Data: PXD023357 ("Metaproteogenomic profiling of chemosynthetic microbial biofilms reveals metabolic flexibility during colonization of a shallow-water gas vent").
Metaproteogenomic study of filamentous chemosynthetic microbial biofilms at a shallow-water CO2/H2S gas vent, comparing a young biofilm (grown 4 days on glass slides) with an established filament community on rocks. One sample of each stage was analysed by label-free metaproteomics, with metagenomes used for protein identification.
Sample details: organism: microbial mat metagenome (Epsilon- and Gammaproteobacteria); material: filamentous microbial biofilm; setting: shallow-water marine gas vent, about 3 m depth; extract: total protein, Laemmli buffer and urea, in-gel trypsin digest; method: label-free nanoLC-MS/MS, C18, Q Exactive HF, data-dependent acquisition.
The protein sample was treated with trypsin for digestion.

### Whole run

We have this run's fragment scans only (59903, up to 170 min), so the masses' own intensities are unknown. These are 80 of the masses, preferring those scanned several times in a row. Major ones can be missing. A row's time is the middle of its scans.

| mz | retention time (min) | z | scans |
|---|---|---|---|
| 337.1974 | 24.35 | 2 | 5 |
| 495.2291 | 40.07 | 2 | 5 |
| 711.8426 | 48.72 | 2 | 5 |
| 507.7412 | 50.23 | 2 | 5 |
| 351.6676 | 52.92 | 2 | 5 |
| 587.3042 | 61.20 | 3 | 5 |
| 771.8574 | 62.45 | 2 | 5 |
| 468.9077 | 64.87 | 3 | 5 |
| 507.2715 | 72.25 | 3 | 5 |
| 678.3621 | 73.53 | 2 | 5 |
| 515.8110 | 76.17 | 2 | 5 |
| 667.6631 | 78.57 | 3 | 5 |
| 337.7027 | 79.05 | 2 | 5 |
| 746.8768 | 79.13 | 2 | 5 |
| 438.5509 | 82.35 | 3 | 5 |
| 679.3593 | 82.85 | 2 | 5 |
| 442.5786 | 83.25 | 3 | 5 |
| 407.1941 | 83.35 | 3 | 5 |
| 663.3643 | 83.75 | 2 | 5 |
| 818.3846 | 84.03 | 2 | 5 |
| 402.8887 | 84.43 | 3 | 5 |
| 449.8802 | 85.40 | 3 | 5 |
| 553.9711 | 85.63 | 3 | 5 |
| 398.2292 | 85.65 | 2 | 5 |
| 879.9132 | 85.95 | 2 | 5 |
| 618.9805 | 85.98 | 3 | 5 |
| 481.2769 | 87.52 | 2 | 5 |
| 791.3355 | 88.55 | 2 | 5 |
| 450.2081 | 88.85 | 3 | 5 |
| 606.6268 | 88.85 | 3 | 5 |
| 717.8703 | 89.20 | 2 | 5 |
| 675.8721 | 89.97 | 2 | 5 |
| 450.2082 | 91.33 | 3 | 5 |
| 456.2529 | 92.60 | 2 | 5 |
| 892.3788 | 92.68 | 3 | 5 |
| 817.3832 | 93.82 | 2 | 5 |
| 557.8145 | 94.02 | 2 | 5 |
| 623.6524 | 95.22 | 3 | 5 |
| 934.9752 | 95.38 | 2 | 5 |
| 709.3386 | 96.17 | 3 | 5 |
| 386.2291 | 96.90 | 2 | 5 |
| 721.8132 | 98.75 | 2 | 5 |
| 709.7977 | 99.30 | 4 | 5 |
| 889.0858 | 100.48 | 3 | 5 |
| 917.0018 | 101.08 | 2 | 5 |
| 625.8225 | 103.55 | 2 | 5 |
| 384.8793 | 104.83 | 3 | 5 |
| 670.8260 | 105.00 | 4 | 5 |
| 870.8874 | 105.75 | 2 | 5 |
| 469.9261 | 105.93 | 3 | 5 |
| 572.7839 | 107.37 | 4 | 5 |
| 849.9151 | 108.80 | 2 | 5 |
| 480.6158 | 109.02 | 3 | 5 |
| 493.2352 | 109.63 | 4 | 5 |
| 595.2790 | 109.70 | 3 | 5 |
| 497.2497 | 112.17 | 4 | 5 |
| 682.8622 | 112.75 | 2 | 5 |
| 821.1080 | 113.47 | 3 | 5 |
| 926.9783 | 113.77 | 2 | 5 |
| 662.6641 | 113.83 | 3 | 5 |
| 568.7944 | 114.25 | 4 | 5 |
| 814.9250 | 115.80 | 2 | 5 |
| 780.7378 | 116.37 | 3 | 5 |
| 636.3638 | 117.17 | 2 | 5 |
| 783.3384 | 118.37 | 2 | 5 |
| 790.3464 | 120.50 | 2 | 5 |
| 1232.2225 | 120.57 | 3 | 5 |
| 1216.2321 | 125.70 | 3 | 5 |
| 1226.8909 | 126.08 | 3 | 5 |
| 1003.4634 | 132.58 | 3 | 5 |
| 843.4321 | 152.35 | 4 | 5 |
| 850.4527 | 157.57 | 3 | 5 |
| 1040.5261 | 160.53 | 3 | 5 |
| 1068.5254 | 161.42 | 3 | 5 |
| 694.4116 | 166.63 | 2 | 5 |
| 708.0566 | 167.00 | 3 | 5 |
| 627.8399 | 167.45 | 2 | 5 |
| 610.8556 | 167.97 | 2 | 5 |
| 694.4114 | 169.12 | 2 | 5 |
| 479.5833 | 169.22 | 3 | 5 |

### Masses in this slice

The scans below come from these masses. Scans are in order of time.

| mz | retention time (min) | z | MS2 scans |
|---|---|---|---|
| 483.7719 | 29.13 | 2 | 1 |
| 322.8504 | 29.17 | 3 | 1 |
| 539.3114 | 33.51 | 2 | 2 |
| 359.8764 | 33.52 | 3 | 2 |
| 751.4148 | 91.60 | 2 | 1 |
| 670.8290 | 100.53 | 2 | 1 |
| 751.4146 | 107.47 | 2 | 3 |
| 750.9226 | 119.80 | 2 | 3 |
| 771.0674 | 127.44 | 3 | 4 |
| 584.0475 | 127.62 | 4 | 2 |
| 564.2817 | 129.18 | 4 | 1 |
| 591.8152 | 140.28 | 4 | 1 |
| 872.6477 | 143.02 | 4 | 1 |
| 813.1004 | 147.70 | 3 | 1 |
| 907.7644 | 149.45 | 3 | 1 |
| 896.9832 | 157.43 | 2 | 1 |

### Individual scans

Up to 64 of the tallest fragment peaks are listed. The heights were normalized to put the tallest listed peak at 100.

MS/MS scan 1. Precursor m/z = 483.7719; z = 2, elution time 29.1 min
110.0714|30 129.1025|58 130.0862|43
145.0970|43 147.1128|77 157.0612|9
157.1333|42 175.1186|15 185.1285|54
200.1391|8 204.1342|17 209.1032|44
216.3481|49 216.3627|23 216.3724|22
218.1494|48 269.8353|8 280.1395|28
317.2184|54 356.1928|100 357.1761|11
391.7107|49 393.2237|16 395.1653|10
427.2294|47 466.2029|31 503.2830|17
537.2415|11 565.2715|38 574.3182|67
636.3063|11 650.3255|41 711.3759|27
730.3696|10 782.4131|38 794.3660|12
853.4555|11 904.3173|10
Marked peaks:
y1 147.11
y2 218.15
y3 317.22
y5 503.28
y6 574.32
y7 711.38
y7(2+) 356.19
y8 782.41
y8(2+) 391.71
y9 853.46
y9(2+) 427.23
b2 185.13
b4 393.22
b7 650.33
y1-H2O 129.10
y1-NH3 130.09
y2-H2O 200.14
a2 157.13
internal-AH 209.10
internal-AAH 280.14
internal-AADV 357.18
internal-HAAD 395.17
Imm-H 110.07
Call: IAAHAADVAK
How sure: 0.99
Alternative assignments: n/a

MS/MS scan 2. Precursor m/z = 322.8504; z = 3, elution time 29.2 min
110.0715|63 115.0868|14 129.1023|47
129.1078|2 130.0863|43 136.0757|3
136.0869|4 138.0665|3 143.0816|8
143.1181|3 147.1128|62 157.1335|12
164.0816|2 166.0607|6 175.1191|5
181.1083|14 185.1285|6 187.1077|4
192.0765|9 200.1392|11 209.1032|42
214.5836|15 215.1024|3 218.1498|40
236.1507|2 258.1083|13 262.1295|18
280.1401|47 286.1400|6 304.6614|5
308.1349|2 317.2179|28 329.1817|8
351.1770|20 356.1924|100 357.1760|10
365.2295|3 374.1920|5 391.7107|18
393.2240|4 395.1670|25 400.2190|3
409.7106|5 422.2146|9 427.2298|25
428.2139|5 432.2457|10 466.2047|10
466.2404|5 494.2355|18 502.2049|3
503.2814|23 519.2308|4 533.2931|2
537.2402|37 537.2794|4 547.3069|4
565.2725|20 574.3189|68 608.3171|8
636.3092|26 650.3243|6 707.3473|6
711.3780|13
The same neutral mass as scan 1, at another charge and at about the same time. Recurring here: scan 1's y2, y3, y5, y6, y7, y7(2+), y8(2+) and y9(2+).
Marked peaks:
y1 147.11
y2 218.15
y3 317.22
y4 432.25
y5 503.28
y6 574.32
y7 711.38
y7(2+) 356.19
y8(2+) 391.71
y9(2+) 427.23
b2 185.13
b4 393.22
b7 650.32
y1-H2O 129.10
y1-NH3 130.09
y2-H2O 200.14
a2 157.13
a4 365.23
internal-AA-CO 115.09
internal-AA 143.08
internal-AH-CO 181.11
internal-DV-CO 187.11
internal-AH 209.10
internal-DV 215.10
internal-AAD 258.11
internal-AAH 280.14
internal-ADV 286.14
internal-AAHA 351.18
internal-AADV 357.18
internal-HAAD 395.17
Imm-H 110.07
Call: IAAHAADVAK
How sure: 0.99
Alternative assignments: n/a

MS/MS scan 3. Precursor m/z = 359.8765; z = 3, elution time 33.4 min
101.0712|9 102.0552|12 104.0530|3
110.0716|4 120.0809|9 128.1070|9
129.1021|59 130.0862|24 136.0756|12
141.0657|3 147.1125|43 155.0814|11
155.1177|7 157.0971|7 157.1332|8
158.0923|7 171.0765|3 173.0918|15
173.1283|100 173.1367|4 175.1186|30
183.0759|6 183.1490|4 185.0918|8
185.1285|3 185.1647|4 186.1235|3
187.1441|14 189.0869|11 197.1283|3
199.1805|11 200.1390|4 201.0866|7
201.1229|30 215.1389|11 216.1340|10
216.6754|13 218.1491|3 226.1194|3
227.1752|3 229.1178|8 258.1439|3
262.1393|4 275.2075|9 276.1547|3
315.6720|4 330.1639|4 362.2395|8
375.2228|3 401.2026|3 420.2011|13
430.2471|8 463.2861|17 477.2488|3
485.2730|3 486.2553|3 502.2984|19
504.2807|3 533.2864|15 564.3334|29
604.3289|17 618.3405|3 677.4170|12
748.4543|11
Marked peaks:
y1 147.11
y2 275.21
y3 362.24
y4 463.29
y5 564.33
y6 677.42
y7 748.45
b2 201.12
b3 330.16
b4 401.20
y1-H2O 129.10
y1-NH3 130.09
y8-H2O(2+) 430.25
a2 173.13
internal-AL-CO 157.13
internal-TS-H2O 171.08
internal-EA-CO 173.09
internal-EA-H2O 183.08
internal-AL 185.13
internal-LT-CO 187.14
internal-TS 189.09
internal-LT-H2O 197.13
internal-EA 201.09
internal-LT 215.14
internal-SK 216.13
internal-VE 229.12
Imm-E 102.06
Call: TVEALTTSKK
How sure: 0.99
Alternative assignments: n/a

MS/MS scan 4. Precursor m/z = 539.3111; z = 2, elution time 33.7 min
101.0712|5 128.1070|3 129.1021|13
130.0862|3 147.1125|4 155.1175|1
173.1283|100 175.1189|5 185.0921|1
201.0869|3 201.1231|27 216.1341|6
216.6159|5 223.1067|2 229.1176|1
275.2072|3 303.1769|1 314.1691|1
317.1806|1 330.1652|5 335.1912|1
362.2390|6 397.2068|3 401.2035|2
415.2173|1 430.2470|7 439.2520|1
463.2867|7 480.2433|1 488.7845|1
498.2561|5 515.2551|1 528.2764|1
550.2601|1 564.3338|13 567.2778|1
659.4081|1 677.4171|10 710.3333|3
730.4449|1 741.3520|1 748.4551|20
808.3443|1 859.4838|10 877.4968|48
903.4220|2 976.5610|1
Same neutral mass as scan 3, in a different charge state and at about the same time. The peaks in common include that scan's b4, y1, y2, y3, y4, y5, y6 and y7.
Marked peaks:
y1 147.11
y2 275.21
y3 362.24
y4 463.29
y5 564.33
y6 677.42
y7 748.46
y8 877.50
y8(2+) 439.25
y9 976.56
y9(2+) 488.78
b2 201.12
b3 330.17
b4 401.20
y1-H2O 129.10
y1-NH3 130.09
y6-H2O 659.41
y7-H2O 730.44
y8-H2O 859.48
y8-H2O(2+) 430.25
a2 173.13
internal-EA 201.09
internal-SK 216.13
internal-VE 229.12
internal-EAL 314.17
internal-TSK 317.18
internal-EALT 415.22
Call: TVEALTTSKK
How sure: 0.99
Alternative assignments: n/a

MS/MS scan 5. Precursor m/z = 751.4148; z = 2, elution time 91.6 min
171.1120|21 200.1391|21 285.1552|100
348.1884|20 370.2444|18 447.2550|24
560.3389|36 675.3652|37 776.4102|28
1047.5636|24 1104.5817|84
Marked peaks:
y3 348.19
y4 447.26
y5 560.34
y6 675.37
y7 776.41
y10 1047.56
y11 1104.58
b2 171.11
b3 285.16
Call: VANIGGTITN[Deamidated]IVNSK
How sure: 0.98
Alternative assignments: n/a

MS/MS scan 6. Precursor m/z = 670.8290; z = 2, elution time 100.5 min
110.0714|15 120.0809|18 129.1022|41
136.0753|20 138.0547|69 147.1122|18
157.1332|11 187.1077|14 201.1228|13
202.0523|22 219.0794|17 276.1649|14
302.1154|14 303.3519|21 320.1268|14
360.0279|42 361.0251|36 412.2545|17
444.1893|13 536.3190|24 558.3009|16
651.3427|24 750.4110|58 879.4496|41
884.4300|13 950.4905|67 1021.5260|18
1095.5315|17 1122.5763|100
Marked peaks:
y2 276.16
y4 536.32
y5 651.34
y6 750.41
y7 879.45
y8 950.49
y9 1021.53
y10 1122.58
b2 219.08
b3 320.13
b3-H2O 302.12
b5-H2O 444.19
Imm-F 120.08
Call: AM[Oxidation]TAAEVDFLTR
How sure: 0.90
Alternative assignments: AM[Oxidation]TAAEVDFITR 0.10

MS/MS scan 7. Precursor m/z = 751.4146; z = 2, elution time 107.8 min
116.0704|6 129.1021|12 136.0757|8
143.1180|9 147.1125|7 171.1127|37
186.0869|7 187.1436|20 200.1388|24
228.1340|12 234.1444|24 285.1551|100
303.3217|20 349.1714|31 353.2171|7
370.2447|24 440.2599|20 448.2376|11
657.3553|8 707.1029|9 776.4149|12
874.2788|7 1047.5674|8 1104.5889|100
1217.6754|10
The same precursor as scan 5, but 16 min later. A modification may sit on another residue here, which would move the fragments between the two sites. The peaks in common include that scan's b2, b3, y7, y10 and y11.
Marked peaks:
y1 147.11
y2 234.14
y3 349.17
y4 448.24
y7 776.41
y10 1047.57
y11 1104.59
y12 1217.68
b2 171.11
b3 285.16
y1-H2O 129.10
y6-H2O 657.36
a2 143.12
internal-AN 186.09
internal-NI-CO 200.14
internal-NI 228.13
Call: VANIGGTITNIVN[Deamidated]SK
How sure: 0.99
Alternative assignments: n/a

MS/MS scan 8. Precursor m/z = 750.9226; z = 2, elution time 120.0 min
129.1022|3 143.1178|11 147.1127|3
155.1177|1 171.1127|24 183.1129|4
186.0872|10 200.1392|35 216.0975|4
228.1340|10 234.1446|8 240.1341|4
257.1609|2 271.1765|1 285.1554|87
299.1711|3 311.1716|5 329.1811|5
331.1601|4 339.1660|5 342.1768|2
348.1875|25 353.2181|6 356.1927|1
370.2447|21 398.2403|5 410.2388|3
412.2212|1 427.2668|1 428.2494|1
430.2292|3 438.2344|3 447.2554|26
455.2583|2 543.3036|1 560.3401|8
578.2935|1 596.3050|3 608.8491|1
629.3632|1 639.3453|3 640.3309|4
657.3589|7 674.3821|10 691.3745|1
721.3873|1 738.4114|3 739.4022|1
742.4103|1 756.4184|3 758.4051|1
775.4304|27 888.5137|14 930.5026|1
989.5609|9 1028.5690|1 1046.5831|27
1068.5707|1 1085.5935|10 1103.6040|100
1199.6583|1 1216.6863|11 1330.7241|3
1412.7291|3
Against scan 7, the neutral mass is about 0.98 Da lighter. Recurring here: that scan's b2, b3, y1 and y2. Moved by the same mass: scan 7's y3 to 348.19, y4 to 447.26, y7 to 775.43, y10 to 1046.58, y11 to 1103.60.
Marked peaks:
y1 147.11
y2 234.14
y3 348.19
y4 447.26
y5 560.34
y6 674.38
y7 775.43
y8 888.51
y9 989.56
y10 1046.58
y11 1103.60
y12 1216.69
y12(2+) 608.85
y13 1330.72
b2 171.11
b3 285.16
b4 398.24
b5 455.26
y1-H2O 129.10
y3-NH3 331.16
y4-NH3 430.23
y6-NH3 657.36
y7-NH3 758.41
y10-H2O 1028.57
y11-H2O 1085.59
y12-NH3 1199.66
b5-NH3 438.23
b7-NH3 596.31
a2 143.12
a3 257.16
a4 370.24
a5 427.27
parent-NH3(2+) 742.41
internal-AN 186.09
internal-NI-CO 200.14
internal-TN 216.10
internal-NI 228.13
internal-ANI 299.17
internal-ITN-H2O 311.17
internal-ITN 329.18
internal-NIGG 342.18
internal-ANIG 356.19
internal-TNIV 428.25
Call: VANIGGTITNIVNSK
How sure: 0.99
Alternative assignments: n/a

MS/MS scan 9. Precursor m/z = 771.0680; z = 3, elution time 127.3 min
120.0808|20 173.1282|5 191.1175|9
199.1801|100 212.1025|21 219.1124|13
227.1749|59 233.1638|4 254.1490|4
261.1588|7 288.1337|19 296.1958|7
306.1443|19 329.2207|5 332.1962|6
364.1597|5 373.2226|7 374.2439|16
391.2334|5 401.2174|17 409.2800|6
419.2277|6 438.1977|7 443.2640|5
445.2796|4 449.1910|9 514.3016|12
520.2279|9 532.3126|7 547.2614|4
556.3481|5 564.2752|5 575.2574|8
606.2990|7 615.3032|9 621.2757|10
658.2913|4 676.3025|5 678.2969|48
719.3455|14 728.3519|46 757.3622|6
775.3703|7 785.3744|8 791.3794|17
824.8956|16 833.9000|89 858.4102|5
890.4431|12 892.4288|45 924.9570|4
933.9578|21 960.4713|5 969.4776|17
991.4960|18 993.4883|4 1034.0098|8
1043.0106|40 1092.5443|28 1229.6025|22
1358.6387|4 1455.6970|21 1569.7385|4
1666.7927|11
Marked peaks:
y4 449.19
y5 520.23
y6 621.28
y7 678.30
y8 791.38
y9 892.43
y10 991.50
y11 1092.54
y12 1229.60
y12(2+) 615.30
y13 1358.64
y14 1455.70
y14(2+) 728.35
y15 1569.74
y15(2+) 785.37
y16 1666.79
y16(2+) 833.90
y17(2+) 890.44
y18(2+) 933.96
y19(2+) 969.48
y20(2+) 1043.01
b2 227.17
b3 374.24
b4 445.28
b5 532.31
y12-H2O(2+) 606.30
y14-H2O(2+) 719.35
y16-H2O(2+) 824.90
y18-H2O(2+) 924.96
y19-H2O(2+) 960.47
y20-H2O(2+) 1034.01
b5-H2O 514.30
a2 199.18
internal-FA-CO 191.12
internal-PN 212.10
internal-FA 219.11
internal-IF-CO 233.16
internal-IF 261.16
internal-FAS-H2O 288.13
internal-FAS 306.14
internal-IFA 332.20
internal-PEH 364.16
internal-IFAS 419.23
internal-PNPE 438.20
internal-PEHTV 564.28
internal-PNPEH 575.26
internal-PNPEHT 676.30
Imm-F 120.08
Call: IIFASLPNPEHTVTIGTAGC[Carbamidomethyl]GR
How sure: 0.99
Alternative assignments: n/a

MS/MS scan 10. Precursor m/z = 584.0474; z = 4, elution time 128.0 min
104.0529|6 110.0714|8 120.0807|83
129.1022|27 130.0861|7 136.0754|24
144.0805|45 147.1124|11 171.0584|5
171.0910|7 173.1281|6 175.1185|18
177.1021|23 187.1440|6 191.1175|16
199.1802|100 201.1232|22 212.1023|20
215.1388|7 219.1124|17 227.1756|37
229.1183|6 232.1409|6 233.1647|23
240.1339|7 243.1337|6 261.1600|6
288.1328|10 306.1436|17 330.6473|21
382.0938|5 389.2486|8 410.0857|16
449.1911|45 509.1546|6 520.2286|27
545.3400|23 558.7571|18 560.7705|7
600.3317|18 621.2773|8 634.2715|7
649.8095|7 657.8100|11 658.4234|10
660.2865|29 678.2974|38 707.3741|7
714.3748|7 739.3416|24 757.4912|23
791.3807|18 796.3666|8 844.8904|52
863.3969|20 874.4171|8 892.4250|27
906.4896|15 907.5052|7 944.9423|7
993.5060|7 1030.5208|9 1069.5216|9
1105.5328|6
Against scan 9, this peptide measures about 21.98 Da heavier. Shared peaks include that scan's b2, y4, y5, y6, y7, y8 and y9. Shifted by that mass, divided by the ion's charge: scan 9's y14(2+) to 739.34, y15(2+) to 796.37, y16(2+) to 844.89, y18(2+) to 944.94.
Marked peaks:
y1 175.12
y2 232.14
y4 449.19
y5 520.23
y6 621.28
y7 678.30
y8 791.38
y9 892.43
y14(2+) 739.34
y15(2+) 796.37
y16(2+) 844.89
y18(2+) 944.94
b2 227.18
y7-H2O 660.29
y7-H2O(2+) 330.65
y9-H2O 874.42
a2 199.18
internal-SL-CO 173.13
internal-TI-CO 187.14
internal-FA-CO 191.12
internal-SL 201.12
internal-PN 212.10
internal-TI 215.14
internal-FA 219.11
internal-IF-CO 233.16
internal-IF 261.16
internal-FAS-H2O 288.13
internal-FAS 306.14
Imm-H 110.07
Imm-F 120.08
Call: IIFASLPNPEHTVTIGTAGC[Carbamidomethyl]GR + a sodium ion in place of a proton (+21.982 Da) (site open)
How sure: 0.90
Alternative assignments: n/a

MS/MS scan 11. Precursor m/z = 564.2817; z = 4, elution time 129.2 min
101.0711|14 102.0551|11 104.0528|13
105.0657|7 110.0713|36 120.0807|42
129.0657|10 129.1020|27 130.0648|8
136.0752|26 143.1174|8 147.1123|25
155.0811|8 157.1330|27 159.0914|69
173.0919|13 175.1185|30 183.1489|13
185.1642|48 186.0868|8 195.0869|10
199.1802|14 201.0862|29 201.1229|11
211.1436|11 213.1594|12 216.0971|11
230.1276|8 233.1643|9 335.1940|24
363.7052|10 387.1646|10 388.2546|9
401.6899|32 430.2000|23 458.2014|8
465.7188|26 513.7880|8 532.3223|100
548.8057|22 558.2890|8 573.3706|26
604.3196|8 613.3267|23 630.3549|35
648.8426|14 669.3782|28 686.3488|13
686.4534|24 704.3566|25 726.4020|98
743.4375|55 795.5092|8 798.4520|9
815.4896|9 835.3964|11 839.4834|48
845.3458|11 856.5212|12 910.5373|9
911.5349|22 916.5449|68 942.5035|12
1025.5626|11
Marked peaks:
y1 175.12
y4 532.32
y5 669.38
y5(2+) 335.19
y6 726.40
y6(2+) 363.71
y7 839.48
y8 1025.56
y9(2+) 548.81
y10(2+) 613.33
y11(2+) 648.84
b2 129.07
b9 845.35
y10-H2O(2+) 604.32
a2 101.07
internal-GP 155.08
internal-AE-CO 173.09
internal-PI-CO 183.15
internal-GH 195.09
internal-AE 201.09
internal-PI 211.14
internal-EAW 387.16
internal-AEAW 458.20
Imm-E 102.06
Imm-M 104.05
Imm-H 110.07
Imm-F 120.08
Imm-W 159.09
Call: AGPM[Oxidation]DKGDGIAEAWLGHPIFR
How sure: 0.99
Alternative assignments: n/a

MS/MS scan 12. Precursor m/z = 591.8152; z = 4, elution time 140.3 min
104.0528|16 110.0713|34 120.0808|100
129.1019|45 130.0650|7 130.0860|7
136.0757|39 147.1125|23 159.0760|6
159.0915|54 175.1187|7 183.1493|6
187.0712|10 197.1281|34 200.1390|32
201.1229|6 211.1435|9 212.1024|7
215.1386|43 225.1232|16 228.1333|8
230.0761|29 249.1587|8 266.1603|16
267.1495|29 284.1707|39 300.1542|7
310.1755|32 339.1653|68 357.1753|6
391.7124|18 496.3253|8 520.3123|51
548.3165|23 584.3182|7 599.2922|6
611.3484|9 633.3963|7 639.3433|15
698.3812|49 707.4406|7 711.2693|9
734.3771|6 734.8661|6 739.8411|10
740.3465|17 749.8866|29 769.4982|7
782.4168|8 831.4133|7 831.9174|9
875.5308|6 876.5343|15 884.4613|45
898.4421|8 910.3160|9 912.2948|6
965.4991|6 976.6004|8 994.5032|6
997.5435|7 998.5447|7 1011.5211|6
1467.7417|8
Marked peaks:
y1 147.11
y2 284.17
y4 496.33
y5 611.35
y6 698.38
y7 884.46
y8 997.54
y12 1467.74
y12(2+) 734.38
b3 357.18
y1-H2O 129.10
y1-NH3 130.09
y2-H2O 266.16
b2-H2O 225.12
b3-H2O 339.17
a2 215.14
internal-LGE 300.15
Imm-M 104.05
Imm-H 110.07
Imm-W 159.09
y8 13C 998.54
Call: ELNLGELKPNMQLWSDLVHK
How sure: 0.90
Alternative assignments: n/a

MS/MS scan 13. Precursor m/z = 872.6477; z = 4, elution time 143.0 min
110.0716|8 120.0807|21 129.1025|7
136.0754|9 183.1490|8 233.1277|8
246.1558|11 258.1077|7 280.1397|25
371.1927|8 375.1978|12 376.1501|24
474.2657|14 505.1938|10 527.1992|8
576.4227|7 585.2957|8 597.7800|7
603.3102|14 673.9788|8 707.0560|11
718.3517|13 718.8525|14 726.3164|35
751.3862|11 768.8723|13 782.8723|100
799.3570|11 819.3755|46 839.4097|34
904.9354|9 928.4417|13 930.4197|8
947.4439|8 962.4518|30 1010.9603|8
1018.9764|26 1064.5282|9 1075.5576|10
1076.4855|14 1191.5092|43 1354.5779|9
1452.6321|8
Marked peaks: none
Call: none found

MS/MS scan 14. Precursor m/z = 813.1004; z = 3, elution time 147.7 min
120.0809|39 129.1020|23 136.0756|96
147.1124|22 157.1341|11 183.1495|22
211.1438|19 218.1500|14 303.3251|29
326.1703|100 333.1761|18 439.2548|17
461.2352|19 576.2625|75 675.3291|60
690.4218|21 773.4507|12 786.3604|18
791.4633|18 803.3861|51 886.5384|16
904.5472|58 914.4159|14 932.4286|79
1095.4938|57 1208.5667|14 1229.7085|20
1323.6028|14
Marked peaks:
y1 147.11
y2 218.15
y3 333.18
y4 461.24
y5 576.26
y6 675.33
y7 803.39
y8 932.43
y9 1095.49
y10 1208.57
y11 1323.60
b6 690.42
b7 791.46
b8 904.55
b11 1229.71
y1-H2O 129.10
y7-NH3 786.36
y8-H2O 914.42
b7-H2O 773.45
b8-H2O 886.54
internal-LP-CO 183.15
internal-LP 211.14
internal-PLD 326.17
internal-LPLD 439.25
Imm-F 120.08
Imm-Y 136.08
Call: TKIFSITLPLDLYEQVDQDAK
How sure: 0.99
Alternative assignments: n/a

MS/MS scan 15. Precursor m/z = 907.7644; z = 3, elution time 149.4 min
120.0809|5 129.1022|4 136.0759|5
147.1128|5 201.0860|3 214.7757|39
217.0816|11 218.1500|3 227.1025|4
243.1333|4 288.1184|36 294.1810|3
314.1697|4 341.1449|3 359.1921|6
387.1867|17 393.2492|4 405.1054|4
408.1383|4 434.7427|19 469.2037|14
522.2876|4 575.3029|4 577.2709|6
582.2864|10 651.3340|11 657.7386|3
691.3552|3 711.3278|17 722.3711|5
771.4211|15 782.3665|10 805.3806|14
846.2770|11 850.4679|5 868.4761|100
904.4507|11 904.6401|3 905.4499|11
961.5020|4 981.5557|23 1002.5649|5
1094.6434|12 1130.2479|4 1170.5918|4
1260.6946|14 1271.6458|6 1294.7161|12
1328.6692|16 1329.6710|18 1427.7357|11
Marked peaks:
y1 147.11
y2 218.15
y5 575.30
y7 771.42
y8 868.48
y8(2+) 434.74
y9 981.56
y10 1094.64
y12 1294.72
b3 408.14
b6 846.28
y1-H2O 129.10
y8-H2O 850.47
internal-PPV 294.18
internal-LEA 314.17
internal-PEN 341.14
internal-PPVV 393.25
internal-DEC[Carbamidomethyl] 405.11
internal-PENQ 469.20
internal-PPVVE 522.29
internal-PENQL 582.29
internal-PPVVEE 651.33
internal-PENQLE 711.33
Imm-F 120.08
Imm-Y 136.08
Call: YDEC[Carbamidomethyl]FMPENQLEAILPPVVEEAK
How sure: 0.90
Alternative assignments: n/a

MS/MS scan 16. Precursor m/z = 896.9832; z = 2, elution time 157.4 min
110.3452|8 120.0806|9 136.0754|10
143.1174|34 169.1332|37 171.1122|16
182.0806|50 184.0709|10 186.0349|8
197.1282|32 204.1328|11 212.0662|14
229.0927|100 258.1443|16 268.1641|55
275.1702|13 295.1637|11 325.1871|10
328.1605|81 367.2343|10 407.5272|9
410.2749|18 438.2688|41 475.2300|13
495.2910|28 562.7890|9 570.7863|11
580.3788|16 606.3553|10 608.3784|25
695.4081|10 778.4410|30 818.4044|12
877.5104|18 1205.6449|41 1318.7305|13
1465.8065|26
Marked peaks: none
Call: no confident match

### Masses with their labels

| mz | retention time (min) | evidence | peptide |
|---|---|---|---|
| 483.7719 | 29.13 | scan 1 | IAAHAADVAK |
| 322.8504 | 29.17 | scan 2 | IAAHAADVAK |
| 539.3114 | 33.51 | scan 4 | TVEALTTSKK |
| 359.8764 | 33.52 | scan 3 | TVEALTTSKK |
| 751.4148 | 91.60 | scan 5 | VANIGGTITN[Deamidated]IVNSK |
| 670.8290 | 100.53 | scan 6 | AM[Oxidation]TAAEVDFLTR |
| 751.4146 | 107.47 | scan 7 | VANIGGTITNIVN[Deamidated]SK |
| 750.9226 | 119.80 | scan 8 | VANIGGTITNIVNSK |
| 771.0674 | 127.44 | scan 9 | IIFASLPNPEHTVTIGTAGC[Carbamidomethyl]GR |
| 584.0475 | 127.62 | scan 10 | IIFASLPNPEHTVTIGTAGC[Carbamidomethyl]GR plus a sodium ion in place of a proton (+21.982 Da), site not determined |
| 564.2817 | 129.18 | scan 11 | AGPM[Oxidation]DKGDGIAEAWLGHPIFR |
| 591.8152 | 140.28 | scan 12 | ELNLGELKPNMQLWSDLVHK |
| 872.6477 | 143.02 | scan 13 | unassigned |
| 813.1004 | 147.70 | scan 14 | TKIFSITLPLDLYEQVDQDAK |
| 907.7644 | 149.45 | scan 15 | YDEC[Carbamidomethyl]FMPENQLEAILPPVVEEAK |
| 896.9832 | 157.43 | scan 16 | unassigned |